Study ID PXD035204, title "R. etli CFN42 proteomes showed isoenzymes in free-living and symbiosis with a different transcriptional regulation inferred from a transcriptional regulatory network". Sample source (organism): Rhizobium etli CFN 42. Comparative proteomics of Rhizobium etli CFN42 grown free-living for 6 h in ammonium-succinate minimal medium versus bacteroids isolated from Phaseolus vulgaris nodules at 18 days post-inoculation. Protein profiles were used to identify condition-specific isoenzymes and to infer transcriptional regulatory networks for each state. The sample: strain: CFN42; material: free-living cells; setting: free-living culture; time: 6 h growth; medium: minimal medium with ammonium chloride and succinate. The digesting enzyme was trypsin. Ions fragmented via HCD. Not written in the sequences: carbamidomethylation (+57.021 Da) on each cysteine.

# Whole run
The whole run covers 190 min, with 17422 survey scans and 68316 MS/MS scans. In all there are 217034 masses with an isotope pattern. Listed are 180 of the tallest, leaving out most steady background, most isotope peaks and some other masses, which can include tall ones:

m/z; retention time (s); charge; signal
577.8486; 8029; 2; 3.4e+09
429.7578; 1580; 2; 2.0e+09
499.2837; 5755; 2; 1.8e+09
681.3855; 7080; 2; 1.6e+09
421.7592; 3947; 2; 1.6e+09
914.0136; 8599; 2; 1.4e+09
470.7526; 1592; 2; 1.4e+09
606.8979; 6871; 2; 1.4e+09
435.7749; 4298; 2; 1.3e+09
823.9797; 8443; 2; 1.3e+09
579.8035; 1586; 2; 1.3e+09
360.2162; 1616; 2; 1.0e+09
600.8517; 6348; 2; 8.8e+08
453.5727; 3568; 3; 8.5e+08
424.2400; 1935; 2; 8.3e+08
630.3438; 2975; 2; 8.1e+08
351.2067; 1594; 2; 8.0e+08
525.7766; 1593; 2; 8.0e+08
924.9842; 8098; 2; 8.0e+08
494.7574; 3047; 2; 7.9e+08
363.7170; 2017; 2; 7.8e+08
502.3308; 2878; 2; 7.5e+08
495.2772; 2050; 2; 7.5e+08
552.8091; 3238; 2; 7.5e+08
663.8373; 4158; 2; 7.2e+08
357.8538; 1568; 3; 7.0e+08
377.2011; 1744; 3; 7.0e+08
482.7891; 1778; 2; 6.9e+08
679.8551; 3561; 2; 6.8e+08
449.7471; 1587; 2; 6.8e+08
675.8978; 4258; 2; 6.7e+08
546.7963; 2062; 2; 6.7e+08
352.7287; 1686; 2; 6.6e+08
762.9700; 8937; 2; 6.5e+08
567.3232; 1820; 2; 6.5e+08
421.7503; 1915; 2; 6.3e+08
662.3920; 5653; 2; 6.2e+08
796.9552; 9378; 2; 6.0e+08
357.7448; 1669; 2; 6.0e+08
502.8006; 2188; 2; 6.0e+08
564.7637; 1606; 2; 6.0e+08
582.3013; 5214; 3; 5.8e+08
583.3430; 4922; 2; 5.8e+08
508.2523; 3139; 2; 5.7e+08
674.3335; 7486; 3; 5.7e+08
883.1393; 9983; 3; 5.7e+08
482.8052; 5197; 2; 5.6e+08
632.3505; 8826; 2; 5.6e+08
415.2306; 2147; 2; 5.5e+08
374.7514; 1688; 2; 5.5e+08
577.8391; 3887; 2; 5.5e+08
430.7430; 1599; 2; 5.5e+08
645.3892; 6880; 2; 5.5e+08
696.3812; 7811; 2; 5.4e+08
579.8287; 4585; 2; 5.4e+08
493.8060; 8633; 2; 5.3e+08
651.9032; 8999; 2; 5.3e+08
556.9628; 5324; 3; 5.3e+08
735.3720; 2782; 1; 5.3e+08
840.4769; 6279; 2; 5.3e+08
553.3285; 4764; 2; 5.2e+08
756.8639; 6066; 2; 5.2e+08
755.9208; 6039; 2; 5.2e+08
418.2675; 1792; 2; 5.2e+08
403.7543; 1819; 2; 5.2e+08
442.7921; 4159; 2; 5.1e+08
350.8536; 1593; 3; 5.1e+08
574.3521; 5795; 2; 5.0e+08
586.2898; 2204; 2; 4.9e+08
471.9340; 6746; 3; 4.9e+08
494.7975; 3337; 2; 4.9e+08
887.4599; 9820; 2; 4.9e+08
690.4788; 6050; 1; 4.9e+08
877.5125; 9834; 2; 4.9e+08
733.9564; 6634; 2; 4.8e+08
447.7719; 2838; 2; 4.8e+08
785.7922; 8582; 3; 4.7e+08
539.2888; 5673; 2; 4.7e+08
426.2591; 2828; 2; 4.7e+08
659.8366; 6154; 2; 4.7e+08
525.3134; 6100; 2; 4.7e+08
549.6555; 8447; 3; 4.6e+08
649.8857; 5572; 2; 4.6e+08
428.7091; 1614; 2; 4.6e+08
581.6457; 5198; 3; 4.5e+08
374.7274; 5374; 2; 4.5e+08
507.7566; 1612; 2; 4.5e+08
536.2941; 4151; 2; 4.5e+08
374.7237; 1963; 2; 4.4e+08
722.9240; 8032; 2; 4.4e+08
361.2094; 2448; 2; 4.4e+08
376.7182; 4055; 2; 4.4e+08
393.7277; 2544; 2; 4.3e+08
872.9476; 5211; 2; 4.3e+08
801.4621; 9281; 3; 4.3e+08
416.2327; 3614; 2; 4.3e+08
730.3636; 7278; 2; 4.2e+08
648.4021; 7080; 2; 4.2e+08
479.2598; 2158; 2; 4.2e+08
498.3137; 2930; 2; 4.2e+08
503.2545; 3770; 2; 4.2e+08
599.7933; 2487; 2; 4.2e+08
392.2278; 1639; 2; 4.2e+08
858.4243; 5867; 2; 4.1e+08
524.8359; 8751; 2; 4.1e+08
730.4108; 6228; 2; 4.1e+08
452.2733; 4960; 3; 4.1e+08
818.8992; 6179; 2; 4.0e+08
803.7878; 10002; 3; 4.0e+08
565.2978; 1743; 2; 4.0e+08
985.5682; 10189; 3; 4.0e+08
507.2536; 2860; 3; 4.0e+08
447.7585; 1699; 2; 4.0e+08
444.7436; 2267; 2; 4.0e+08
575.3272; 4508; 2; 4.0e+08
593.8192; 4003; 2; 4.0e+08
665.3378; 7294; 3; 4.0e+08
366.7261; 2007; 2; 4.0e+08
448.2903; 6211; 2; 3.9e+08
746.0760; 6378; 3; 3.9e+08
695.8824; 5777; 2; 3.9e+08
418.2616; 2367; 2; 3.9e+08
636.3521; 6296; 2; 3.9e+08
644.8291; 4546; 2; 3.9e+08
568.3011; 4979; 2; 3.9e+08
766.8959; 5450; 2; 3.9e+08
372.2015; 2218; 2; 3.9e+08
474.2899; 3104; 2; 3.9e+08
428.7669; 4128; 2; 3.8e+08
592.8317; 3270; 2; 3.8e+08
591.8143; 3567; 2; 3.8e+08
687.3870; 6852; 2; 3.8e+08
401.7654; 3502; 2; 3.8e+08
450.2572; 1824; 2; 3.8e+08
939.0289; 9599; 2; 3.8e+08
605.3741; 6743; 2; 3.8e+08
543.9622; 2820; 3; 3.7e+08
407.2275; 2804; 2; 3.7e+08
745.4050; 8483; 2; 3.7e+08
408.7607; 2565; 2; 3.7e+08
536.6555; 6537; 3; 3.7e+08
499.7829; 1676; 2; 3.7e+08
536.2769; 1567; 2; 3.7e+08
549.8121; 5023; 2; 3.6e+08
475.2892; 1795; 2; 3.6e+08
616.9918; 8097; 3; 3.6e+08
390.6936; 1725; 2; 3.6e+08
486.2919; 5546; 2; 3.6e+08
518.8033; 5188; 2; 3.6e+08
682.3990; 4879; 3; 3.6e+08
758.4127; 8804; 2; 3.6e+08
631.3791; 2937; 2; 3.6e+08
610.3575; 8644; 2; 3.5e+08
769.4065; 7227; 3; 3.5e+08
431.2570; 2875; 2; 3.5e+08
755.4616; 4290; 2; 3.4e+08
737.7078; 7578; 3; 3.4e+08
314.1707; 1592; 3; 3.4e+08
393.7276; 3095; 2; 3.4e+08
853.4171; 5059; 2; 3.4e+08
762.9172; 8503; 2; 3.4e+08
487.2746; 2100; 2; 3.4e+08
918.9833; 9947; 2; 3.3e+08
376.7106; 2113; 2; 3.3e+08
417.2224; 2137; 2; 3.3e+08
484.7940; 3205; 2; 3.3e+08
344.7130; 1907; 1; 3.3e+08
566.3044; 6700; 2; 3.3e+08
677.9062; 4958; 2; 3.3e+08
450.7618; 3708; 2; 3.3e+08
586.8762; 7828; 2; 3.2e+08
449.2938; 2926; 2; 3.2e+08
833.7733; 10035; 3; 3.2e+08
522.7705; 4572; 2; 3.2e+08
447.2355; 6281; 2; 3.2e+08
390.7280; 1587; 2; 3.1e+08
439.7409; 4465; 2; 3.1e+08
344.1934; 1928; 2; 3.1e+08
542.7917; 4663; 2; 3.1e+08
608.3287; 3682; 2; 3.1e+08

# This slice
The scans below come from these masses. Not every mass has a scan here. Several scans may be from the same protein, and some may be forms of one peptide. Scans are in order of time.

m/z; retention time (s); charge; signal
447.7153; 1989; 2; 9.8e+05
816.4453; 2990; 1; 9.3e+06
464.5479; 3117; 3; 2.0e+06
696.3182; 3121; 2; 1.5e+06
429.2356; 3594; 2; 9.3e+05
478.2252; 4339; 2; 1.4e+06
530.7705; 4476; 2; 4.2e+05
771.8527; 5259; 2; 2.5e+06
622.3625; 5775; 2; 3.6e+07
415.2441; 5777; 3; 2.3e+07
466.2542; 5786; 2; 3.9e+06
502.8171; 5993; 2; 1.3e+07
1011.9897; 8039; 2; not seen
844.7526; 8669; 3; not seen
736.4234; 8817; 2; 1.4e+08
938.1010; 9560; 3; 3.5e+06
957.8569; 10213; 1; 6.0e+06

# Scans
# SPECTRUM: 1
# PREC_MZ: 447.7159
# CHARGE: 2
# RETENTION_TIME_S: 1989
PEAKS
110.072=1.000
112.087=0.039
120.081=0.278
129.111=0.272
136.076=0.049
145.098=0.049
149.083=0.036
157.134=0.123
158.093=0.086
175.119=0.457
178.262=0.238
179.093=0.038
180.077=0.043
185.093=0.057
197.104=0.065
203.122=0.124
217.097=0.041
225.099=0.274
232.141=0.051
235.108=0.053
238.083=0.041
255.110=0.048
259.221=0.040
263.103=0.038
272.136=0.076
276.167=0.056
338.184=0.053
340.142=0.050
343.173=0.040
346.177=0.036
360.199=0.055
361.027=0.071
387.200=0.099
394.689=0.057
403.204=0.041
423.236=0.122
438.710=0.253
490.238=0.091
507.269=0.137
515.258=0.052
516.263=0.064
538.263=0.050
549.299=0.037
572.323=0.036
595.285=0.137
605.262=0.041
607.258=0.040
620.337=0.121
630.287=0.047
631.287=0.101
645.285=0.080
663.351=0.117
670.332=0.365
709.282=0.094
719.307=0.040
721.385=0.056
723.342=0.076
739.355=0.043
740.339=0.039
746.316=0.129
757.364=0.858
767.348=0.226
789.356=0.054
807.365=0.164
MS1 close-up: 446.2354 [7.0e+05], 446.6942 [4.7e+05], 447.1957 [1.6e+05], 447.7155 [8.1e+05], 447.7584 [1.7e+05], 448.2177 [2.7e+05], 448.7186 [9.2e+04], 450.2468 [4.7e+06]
Fragment assignments: imm(H) = 110.072; y6 = 757.364; y1 = 175.119; y5 = 670.332; imm(F) = 120.081; b2 = 225.099; prec-H2O²⁺ = 438.710; y4 = 507.269; y4-NH3 = 490.238; y1-NH3 = 158.093; y2-NH3 = 272.136; a2 = 197.104; y3 = 360.199; imm(Y) = 136.076; y6-H2O = 739.355; y3-NH3 = 343.173; y6-NH3 = 740.339; imm(R-NH3) = 112.087
Candidates:
1. HSYFANR | 99%

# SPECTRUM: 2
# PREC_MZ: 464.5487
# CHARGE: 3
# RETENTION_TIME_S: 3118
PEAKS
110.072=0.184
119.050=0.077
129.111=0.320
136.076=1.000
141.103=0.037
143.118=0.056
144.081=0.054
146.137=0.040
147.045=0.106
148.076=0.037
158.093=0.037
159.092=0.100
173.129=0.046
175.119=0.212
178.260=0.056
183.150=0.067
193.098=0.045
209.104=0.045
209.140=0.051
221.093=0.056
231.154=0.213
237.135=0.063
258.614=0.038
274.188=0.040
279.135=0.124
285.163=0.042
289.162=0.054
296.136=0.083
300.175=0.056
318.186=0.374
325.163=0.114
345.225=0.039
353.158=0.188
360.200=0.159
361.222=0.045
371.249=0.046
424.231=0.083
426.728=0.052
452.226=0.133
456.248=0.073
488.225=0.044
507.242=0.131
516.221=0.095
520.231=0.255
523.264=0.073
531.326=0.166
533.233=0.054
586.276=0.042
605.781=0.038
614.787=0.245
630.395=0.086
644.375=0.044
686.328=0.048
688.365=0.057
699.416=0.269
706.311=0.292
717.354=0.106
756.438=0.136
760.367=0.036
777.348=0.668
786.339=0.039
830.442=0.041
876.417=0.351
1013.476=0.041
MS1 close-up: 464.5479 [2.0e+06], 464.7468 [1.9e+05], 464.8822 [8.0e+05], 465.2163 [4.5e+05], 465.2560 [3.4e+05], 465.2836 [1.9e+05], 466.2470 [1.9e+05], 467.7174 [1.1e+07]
Fragment assignments: imm(Y) = 136.076; y6 = 777.348; y7 = 876.417; y5 = 706.311; y4 = 520.231; y11²⁺ = 614.787; y1 = 175.119; int. GSAH = 353.158; imm(H) = 110.072; y3 = 360.200; y8²⁺ = 507.242; imm(W) = 159.092; b5 = 516.221; int. SAH = 296.136; int. HV = 237.135; b2 = 221.093; y2 = 289.162; int. HV-CO = 209.140; b7 = 686.328; int. AH = 209.104; a2 = 193.098; a5 = 488.225; y10²⁺ = 586.276; y8 = 1013.476; y11-H2O²⁺ = 605.781; b5²⁺ = 258.614; y1-NH3 = 158.093
Candidates:
1. YGSAHVAWCANR | 99%

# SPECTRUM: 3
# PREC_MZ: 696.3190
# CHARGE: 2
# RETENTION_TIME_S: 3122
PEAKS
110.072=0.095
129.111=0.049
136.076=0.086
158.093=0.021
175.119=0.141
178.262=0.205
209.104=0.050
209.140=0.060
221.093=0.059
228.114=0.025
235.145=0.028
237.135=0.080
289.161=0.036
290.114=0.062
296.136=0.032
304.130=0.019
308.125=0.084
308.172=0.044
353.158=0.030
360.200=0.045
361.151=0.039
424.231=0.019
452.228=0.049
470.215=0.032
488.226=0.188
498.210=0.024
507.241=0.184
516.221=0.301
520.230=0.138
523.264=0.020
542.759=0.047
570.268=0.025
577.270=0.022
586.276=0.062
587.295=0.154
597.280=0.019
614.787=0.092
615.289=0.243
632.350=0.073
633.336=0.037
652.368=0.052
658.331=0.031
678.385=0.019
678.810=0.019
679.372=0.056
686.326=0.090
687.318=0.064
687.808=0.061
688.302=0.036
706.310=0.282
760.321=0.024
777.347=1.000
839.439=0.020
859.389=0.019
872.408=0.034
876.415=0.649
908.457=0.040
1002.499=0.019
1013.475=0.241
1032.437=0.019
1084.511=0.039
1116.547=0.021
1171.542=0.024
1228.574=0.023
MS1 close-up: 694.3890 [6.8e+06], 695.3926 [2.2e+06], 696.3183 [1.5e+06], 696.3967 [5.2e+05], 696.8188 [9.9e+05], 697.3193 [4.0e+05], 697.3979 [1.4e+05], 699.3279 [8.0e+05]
The same neutral mass as scan 2, at another charge and at about the same time. Shared peaks include that scan's y4, y5, y6, y7, y8, y8²⁺, y10²⁺ and y11²⁺.
Fragment assignments: y6 = 777.347; y7 = 876.415; b5 = 516.221; y5 = 706.310; b6 = 615.289; y8 = 1013.475; a5 = 488.226; y8²⁺ = 507.241; a6 = 587.295; y1 = 175.119; y4 = 520.230; imm(H) = 110.072; y11²⁺ = 614.787; b7 = 686.326; imm(Y) = 136.076; b3 = 308.125; int. HV = 237.135; prec-H2O²⁺ = 687.318; y10²⁺ = 586.276; b3-H2O = 290.114; prec-NH3²⁺ = 687.808; int. HV-CO = 209.140; b2 = 221.093; int. AH = 209.104; y9²⁺ = 542.759; y3 = 360.200; int. AHV = 308.172; y9 = 1084.511; b4-H2O = 361.151; y2 = 289.161; b8 = 872.408; int. SAH = 296.136; a7 = 658.331; int. GSAH = 353.158; y6-NH3 = 760.321; y10 = 1171.542; b5-H2O = 498.210; y11 = 1228.574; y10-H2O²⁺ = 577.270; y1-NH3 = 158.093; y7-NH3 = 859.389; b9 = 1032.437; b6-H2O = 597.280
Candidates:
1. YGSAHVAWCANR | 99%

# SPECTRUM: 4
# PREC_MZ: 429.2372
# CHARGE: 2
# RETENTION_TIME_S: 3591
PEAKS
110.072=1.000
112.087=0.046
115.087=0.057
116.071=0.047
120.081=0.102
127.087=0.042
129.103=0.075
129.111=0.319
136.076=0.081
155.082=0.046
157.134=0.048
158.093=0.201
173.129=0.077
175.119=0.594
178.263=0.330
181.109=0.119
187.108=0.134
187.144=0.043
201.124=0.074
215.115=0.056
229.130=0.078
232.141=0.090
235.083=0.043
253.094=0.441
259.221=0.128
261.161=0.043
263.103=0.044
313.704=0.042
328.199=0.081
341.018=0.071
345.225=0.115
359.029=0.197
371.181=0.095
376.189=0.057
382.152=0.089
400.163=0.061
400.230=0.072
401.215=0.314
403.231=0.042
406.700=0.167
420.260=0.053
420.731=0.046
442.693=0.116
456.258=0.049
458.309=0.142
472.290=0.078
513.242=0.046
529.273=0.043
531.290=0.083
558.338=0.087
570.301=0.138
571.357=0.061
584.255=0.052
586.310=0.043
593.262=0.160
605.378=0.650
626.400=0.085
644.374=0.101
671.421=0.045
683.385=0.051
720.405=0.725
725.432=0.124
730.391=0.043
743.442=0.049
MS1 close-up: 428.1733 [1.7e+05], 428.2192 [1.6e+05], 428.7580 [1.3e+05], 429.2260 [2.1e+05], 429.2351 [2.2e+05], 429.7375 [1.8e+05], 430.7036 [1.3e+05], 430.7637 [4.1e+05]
Fragment assignments: imm(H) = 110.072; y6 = 720.405; y5 = 605.378; y1 = 175.119; b2 = 253.094; y1-NH3 = 158.093; y4 = 458.309; y3 = 345.225; imm(F) = 120.081; y2 = 232.141; b3-H2O = 382.152; y3-NH3 = 328.199; b3 = 400.163; int. DFI = 376.189; y2-NH3 = 215.115; imm(R-NH3) = 112.087; b4 = 513.242; int. DF = 263.103; int. FI = 261.161; b2-H2O = 235.083
Candidates:
1. HDFIIGR | 99%

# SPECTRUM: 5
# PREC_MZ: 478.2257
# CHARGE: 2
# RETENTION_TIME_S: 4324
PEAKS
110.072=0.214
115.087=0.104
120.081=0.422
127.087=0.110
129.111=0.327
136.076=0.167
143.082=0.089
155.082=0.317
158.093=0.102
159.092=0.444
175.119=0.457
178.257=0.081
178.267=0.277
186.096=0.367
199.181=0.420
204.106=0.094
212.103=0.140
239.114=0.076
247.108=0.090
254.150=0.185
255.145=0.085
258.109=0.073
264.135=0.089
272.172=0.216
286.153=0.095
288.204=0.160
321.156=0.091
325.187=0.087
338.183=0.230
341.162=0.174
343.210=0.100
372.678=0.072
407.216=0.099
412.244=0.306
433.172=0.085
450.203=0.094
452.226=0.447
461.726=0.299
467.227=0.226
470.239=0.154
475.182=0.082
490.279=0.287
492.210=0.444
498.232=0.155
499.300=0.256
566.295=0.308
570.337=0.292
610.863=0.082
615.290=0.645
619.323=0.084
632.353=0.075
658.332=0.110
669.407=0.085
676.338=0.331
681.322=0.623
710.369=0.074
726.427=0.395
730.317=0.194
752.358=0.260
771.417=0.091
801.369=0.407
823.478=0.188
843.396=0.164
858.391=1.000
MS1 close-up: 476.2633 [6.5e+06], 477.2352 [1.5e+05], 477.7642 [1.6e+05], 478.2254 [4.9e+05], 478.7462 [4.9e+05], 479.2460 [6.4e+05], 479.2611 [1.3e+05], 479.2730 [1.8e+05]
Fragment assignments: y7 = 858.391; y5 = 615.290; y1 = 175.119; y4 = 452.226; imm(W) = 159.092; y6 = 801.369; b2 = 155.082; y2 = 338.183; b3 = 341.162; imm(Y) = 136.076; a2 = 127.087; y1-NH3 = 158.093; y2-NH3 = 321.156
Candidates:
1. PGWYGGYR | 99%

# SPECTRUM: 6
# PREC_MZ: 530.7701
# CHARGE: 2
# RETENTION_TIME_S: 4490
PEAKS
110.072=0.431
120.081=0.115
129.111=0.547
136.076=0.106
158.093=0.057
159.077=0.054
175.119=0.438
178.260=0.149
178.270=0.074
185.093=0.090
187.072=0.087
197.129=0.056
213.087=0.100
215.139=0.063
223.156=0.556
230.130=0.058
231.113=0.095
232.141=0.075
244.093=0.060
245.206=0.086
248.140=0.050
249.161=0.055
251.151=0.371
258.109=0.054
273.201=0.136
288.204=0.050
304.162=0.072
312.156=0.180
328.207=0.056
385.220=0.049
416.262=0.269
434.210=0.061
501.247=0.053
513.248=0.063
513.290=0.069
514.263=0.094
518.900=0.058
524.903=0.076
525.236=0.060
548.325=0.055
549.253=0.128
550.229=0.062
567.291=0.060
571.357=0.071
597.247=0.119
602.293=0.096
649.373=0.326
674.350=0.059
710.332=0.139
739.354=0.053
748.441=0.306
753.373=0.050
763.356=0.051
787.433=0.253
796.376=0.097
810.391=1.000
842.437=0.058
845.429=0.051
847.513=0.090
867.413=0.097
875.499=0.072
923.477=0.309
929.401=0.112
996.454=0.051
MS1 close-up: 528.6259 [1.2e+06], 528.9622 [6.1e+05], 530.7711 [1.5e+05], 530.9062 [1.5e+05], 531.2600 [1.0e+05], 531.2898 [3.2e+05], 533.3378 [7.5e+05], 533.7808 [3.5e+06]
Fragment assignments: y7 = 810.391; a2 = 223.156; y1 = 175.119; imm(H) = 110.072; b2 = 251.151; y8 = 923.477; imm(F) = 120.081; y5 = 567.291; y1-NH3 = 158.093; b7 = 739.354; y6 = 753.373
Candidates:
1. HIGWSSAFR | 95%

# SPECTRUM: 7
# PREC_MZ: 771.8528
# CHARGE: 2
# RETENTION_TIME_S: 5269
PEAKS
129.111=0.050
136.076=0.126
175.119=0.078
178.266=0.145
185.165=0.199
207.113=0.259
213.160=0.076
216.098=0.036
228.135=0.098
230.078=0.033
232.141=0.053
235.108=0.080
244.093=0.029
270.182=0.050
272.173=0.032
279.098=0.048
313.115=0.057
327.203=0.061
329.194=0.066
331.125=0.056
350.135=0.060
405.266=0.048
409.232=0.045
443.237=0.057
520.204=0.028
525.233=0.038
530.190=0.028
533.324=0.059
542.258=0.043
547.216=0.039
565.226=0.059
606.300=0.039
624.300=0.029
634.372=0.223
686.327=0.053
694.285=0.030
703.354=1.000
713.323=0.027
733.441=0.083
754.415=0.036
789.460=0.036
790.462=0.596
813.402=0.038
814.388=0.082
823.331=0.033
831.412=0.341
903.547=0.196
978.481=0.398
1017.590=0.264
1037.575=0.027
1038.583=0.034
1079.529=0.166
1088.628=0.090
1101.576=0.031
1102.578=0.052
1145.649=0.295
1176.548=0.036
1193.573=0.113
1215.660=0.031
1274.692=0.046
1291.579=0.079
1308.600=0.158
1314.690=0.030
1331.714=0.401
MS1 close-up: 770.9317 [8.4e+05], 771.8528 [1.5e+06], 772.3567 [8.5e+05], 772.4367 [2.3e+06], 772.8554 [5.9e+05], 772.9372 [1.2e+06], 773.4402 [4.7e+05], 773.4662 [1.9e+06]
Fragment assignments: y6 = 703.354; y8 = 978.481; y7 = 831.412; a2 = 207.113; y9 = 1079.529; y11 = 1308.600; imm(Y) = 136.076; y10 = 1193.573; y7-NH3 = 814.388; b2 = 235.108; y11-NH3 = 1291.579; y1 = 175.119; y3 = 329.194; b3 = 350.135; b5 = 565.226; y4 = 443.237; int. DNT-H2O = 313.115; int. DNT = 331.125; y6-NH3 = 686.327; int. YD = 279.098; b5-H2O = 547.216; y5 = 606.300; int. NT = 216.098; y10-NH3 = 1176.548; b7-NH3 = 823.331; int. DN = 230.078; y2 = 272.173; b6-H2O = 694.285
Candidates:
1. AYDNTFQPYNGPR | 99%

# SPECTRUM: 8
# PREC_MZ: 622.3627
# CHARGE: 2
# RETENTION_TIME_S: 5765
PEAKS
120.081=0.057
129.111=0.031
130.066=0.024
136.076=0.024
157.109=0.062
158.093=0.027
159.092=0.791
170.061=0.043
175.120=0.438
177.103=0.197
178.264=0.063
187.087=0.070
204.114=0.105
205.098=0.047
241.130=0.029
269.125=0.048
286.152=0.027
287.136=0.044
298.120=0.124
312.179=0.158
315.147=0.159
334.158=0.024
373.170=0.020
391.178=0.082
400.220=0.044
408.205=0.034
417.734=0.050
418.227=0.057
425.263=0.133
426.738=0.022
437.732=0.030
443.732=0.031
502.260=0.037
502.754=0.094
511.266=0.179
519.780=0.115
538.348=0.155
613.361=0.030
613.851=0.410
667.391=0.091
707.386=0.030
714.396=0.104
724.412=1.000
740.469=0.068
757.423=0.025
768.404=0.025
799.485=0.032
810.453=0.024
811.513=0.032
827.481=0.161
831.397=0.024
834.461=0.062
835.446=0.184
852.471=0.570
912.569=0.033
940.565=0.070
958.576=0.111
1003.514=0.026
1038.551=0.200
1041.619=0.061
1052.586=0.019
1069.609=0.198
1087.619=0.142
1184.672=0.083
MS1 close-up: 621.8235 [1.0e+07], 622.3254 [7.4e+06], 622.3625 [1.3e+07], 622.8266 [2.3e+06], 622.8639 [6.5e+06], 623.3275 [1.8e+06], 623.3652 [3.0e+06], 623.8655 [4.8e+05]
Fragment assignments: y1 = 175.120; prec-NH3²⁺ = 613.851; b9 = 1069.609; b7 = 827.481; y9 = 1087.619; y8 = 958.576; b6 = 714.396; b8 = 940.565; y6 = 740.469; y1-H2O = 157.109; a9 = 1041.619; imm(F) = 120.081; b2-NH3 = 269.125; y3-NH3 = 400.220; y2-NH3 = 287.136; a8 = 912.569; y7 = 811.513; a7 = 799.485; prec-H2O²⁺ = 613.361; y1-NH3 = 158.093; b2 = 286.152; b7-NH3 = 810.453; b9-NH3 = 1052.586
Candidates:
1. REFAPLIIER | 99%
Another precursor seems to contribute: GFWQGEIIHR, 2+, precursor 621.82. Ions: b2 = 205.098; y2 = 312.179; b3 = 391.178; y3 = 425.263; y4 = 538.348; y5 = 667.391; y6 = 724.412; y7 = 852.471; y8 = 1038.551

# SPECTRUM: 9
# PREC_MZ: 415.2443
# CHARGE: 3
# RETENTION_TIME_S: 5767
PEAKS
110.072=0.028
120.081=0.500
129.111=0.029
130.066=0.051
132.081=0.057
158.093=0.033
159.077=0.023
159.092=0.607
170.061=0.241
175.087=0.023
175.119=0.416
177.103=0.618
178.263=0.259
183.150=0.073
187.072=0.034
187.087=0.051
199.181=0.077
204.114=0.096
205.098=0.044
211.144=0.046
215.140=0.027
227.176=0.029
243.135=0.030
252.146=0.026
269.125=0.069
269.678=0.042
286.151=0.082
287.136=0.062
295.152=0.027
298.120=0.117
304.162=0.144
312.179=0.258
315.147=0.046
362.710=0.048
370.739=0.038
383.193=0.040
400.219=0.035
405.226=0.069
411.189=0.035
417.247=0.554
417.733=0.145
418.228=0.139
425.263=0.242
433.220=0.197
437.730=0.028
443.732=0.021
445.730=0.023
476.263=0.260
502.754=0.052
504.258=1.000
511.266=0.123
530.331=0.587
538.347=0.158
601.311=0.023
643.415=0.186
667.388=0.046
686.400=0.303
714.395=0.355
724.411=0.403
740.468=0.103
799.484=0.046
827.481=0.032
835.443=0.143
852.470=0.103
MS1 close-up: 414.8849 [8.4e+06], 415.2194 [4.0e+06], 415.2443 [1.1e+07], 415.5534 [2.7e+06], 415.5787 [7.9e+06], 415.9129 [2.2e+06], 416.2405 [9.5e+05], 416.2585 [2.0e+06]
Same neutral mass as scan 8, at another charge and at about the same time. The peaks in common include that scan's b2, b6, b7, y1 and y6.
Fragment assignments: b4 = 504.258; y4 = 530.331; y3 = 417.247; imm(F) = 120.081; y1 = 175.119; b6 = 714.395; a6 = 686.400; a4 = 476.263; b3 = 433.220; y5 = 643.415; y2 = 304.162; y6 = 740.468; b2 = 286.151; int. LI-CO = 199.181; int. PL-CO = 183.150; a3 = 405.226; b2-NH3 = 269.125; y2-NH3 = 287.136; int. PL = 211.144; a7 = 799.484; y6²⁺ = 370.739; y3-NH3 = 400.219; y1-NH3 = 158.093; b7 = 827.481; int. IE = 243.135; int. LI = 227.176; int. IE-CO = 215.140; b5 = 601.311
Candidates:
1. REFAPLIIER | 99%
Another precursor seems to contribute: GFWQGEIIHR, 3+, precursor 414.88. Ions: b2 = 205.098; y2 = 312.179; y3 = 425.263; y4 = 538.347; y5 = 667.388; y6 = 724.411; y7 = 852.470

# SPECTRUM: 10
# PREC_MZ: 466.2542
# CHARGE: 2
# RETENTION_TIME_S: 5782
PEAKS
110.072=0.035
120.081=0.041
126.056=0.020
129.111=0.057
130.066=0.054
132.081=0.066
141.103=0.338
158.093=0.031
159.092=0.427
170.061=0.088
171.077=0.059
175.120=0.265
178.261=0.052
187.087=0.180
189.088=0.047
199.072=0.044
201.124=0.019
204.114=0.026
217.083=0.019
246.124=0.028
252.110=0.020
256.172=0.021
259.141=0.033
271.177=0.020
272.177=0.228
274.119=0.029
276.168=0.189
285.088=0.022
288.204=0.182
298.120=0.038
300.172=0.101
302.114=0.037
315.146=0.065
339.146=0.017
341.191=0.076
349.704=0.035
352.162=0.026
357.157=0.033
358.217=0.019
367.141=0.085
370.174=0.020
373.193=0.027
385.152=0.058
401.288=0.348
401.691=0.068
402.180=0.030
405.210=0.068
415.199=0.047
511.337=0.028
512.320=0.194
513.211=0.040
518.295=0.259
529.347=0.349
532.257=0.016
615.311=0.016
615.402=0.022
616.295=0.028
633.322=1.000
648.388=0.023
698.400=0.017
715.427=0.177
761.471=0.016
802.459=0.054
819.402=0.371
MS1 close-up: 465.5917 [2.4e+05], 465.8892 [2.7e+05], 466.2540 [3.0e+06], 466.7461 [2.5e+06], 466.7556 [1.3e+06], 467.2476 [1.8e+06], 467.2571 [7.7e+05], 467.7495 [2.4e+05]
Fragment assignments: imm(W) = 159.092; y4 = 529.347; y3 = 401.288; y1 = 175.120; y4-NH3 = 512.320; y2 = 288.204; y5 = 715.427; b3-H2O = 385.152; y6 = 802.459; a2 = 189.088; b2-H2O = 199.072; b4-H2O = 513.211; y5-NH3²⁺ = 349.704; y1-NH3 = 158.093; int. SWQ = 402.180; y4-H2O = 511.337; y2-NH3 = 271.177; b2 = 217.083; y5²⁺ = 358.217; y5-NH3 = 698.400
Candidates:
1. ESWQLIR | 99%

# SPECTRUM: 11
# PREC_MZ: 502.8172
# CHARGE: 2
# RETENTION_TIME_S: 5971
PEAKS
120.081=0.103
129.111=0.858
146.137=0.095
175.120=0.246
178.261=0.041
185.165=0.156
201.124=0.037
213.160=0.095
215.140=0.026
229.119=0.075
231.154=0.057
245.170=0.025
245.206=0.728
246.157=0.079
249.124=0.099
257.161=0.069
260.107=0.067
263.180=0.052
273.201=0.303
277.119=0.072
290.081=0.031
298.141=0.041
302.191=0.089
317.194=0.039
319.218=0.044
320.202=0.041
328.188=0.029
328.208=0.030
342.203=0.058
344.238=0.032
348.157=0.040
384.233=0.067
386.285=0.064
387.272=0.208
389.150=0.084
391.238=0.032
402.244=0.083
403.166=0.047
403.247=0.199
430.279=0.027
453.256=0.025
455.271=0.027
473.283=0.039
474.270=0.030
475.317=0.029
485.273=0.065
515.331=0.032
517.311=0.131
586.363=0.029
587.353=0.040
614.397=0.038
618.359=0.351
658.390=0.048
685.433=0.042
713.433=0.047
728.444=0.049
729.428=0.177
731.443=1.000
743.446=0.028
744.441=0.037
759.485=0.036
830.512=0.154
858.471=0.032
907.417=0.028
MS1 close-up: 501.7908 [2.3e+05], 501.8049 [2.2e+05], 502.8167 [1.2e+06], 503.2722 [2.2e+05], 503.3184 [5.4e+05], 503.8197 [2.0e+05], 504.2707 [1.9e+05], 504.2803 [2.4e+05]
Fragment assignments: y1 = 175.120; b3 = 403.247; imm(F) = 120.081; y2 = 246.157; y5 = 473.283; y3 = 317.194
Candidates:
1. RVFKGVAAR via the M+1 peak | 40%

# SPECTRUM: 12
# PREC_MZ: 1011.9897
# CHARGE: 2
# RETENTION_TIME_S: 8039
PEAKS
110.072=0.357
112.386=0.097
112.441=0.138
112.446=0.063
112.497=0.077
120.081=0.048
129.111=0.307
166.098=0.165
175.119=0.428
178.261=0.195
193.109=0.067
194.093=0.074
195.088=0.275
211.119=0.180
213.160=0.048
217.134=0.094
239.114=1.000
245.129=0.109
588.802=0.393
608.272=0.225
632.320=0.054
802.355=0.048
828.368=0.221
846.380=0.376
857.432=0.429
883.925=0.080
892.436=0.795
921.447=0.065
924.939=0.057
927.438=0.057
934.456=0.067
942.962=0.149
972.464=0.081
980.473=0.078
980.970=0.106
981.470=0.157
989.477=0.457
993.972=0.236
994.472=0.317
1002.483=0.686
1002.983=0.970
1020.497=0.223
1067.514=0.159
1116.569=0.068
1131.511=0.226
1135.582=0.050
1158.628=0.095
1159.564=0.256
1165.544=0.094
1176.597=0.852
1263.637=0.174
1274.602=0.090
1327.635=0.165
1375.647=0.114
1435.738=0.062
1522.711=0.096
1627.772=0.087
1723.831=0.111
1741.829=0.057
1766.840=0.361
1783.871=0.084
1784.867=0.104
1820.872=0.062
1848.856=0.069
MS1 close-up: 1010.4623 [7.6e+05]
Fragment assignments: none
Candidates: none found

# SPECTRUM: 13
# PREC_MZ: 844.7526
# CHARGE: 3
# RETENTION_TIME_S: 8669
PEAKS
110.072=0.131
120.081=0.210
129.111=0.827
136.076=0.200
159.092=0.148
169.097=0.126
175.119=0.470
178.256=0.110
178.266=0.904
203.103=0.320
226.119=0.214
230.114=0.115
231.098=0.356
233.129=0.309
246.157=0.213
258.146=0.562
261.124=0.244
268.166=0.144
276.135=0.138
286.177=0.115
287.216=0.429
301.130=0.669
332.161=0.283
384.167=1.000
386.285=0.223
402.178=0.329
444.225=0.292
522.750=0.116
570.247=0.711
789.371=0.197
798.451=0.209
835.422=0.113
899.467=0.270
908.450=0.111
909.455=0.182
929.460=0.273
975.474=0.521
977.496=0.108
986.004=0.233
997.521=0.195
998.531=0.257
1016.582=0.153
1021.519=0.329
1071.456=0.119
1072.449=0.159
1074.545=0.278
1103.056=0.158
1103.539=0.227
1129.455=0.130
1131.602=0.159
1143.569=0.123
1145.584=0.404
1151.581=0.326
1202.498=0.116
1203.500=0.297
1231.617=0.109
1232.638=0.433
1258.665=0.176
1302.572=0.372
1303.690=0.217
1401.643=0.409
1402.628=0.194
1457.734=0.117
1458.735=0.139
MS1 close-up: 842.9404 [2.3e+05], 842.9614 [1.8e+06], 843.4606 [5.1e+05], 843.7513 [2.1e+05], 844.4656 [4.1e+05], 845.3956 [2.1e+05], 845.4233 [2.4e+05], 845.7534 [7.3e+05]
Fragment assignments: int. AVS = 258.146; y9 = 975.474; y1 = 175.119; y11 = 1145.584; b2 = 231.098; y20²⁺ = 1021.519; y22²⁺ = 1151.581; a2 = 203.103; int. PYA = 332.161; y10 = 1074.545; y18²⁺ = 929.460; y19²⁺ = 986.004; imm(Y) = 136.076; y7 = 789.371; y12 = 1258.665; y21²⁺ = 1103.056; int. VSV-H2O = 268.166; imm(H) = 110.072; int. VSV = 286.177; y16-NH3²⁺ = 835.422; y19-NH3²⁺ = 977.496
Candidates:
1. TEPYALGNAYGHLAVSVDEVAAER | 90%

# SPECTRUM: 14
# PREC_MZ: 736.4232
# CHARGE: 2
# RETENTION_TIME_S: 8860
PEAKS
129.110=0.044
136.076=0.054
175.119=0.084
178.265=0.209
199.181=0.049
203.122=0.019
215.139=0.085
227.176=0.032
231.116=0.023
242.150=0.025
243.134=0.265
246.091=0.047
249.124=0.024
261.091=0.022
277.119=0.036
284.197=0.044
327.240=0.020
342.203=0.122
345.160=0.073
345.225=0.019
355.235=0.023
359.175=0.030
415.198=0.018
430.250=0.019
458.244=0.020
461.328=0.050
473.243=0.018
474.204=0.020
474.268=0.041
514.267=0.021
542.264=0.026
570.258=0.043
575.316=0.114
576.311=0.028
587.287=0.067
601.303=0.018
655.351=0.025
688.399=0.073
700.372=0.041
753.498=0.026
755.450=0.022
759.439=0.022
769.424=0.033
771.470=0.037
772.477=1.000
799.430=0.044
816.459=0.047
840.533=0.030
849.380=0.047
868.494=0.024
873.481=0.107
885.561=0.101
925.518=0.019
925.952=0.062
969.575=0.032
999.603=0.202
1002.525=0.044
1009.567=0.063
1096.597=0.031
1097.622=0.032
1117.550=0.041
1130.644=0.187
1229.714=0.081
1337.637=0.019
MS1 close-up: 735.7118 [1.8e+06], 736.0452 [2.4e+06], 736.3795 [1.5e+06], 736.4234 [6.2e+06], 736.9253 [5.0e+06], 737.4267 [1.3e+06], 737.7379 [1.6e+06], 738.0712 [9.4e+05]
Fragment assignments: none
Candidates: none found

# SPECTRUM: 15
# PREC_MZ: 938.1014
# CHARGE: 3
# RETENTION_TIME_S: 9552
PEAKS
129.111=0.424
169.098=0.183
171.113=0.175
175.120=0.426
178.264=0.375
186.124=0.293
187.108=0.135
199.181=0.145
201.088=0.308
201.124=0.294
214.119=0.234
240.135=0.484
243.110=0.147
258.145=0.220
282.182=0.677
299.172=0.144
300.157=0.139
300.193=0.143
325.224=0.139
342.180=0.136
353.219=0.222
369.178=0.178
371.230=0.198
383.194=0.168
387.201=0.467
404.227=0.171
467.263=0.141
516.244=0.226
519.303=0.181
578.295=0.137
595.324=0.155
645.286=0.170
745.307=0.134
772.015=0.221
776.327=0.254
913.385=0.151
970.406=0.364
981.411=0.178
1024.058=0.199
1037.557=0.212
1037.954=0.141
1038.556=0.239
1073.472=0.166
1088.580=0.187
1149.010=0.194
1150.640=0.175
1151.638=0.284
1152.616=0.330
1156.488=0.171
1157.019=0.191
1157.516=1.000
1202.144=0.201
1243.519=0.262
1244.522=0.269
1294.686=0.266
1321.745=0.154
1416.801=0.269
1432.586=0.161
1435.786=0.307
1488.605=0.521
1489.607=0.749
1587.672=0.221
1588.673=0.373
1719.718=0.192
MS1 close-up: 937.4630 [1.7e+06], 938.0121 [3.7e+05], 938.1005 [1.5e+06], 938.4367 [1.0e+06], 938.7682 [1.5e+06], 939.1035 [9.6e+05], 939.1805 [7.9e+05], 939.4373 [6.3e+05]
Fragment assignments: y13+i = 1489.607; b3-H2O = 282.182; y13 = 1488.605; int. PAA = 240.135; y3 = 387.201; y1 = 175.120; y14+i = 1588.673; y8 = 970.406; b2 = 201.124; y10+i = 1244.522; y10 = 1243.519; y6 = 776.327; int. VGG = 214.119; y4 = 516.244; b4-H2O = 353.219; y14 = 1587.672; int. SVA = 258.145; b4 = 371.230; y21²⁺ = 1157.019; int. AEPA = 369.178; y9 = 1156.488; y5 = 645.286; int. PAALNQ = 595.324; y7 = 913.385; int. ALN = 299.172; b3 = 300.193; int. PAALN = 467.263; int. VAE = 300.157
Candidates:
1. LSVAEPAALNQMVGGMSWGHMEEPDR | 99%

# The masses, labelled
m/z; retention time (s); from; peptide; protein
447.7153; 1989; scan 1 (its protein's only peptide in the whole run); HSYFANR; Hypothetical conserved protein (Q2KBS9) (rests on one peptide)
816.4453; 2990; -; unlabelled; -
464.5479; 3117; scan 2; YGSAHVAWCANR; Lectin-like protein BA14k (Q2KBS3)
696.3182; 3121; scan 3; YGSAHVAWCANR; Lectin-like protein BA14k (Q2KBS3)
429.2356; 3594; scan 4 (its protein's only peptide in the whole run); HDFIIGR; gbpR (rests on one peptide)
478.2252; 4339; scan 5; PGWYGGYR; Lectin-like protein BA14k (Q2KBS3)
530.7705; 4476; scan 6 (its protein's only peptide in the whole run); HIGWSSAFR; Ubiquinone/menaquinone biosynthesis methyltransferase protein (Q2KAY0) (rests on one peptide)
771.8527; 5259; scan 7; AYDNTFQPYNGPR; Lectin-like protein BA14k (Q2KBS3)
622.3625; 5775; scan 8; REFAPLIIER; a variant or close relative of atpG
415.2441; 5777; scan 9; REFAPLIIER; a variant or close relative of atpG
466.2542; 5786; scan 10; ESWQLIR; Inositol monophosphatase protein (Q2K7U7)
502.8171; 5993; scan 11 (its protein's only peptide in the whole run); RVFKGVAAR via the M+1 peak (only a guess); Hypothetical conserved protein (Q2KBS9), if the peptide is right (rests on one peptide)
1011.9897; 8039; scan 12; unlabelled; -
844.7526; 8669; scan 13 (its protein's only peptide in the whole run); TEPYALGNAYGHLAVSVDEVAAER; lguL (rests on one peptide)
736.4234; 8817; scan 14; unlabelled; -
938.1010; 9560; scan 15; LSVAEPAALNQMVGGMSWGHMEEPDR; Inositol monophosphatase protein (Q2K7U7)
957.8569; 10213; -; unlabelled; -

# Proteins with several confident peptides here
- Scans 2, 3, 5 and 7: 3 peptides of Lectin-like protein BA14k (RHE_CH00902, Q2KBS3). These scans cover residues 68-75, 115-126 and 132-144 of its 151 residues.
- Scans 10 and 15: 2 peptides of Inositol monophosphatase protein (RHE_CH02309, Q2K7U7). These scans cover residues 156-181 and 263-269 of its 275 residues.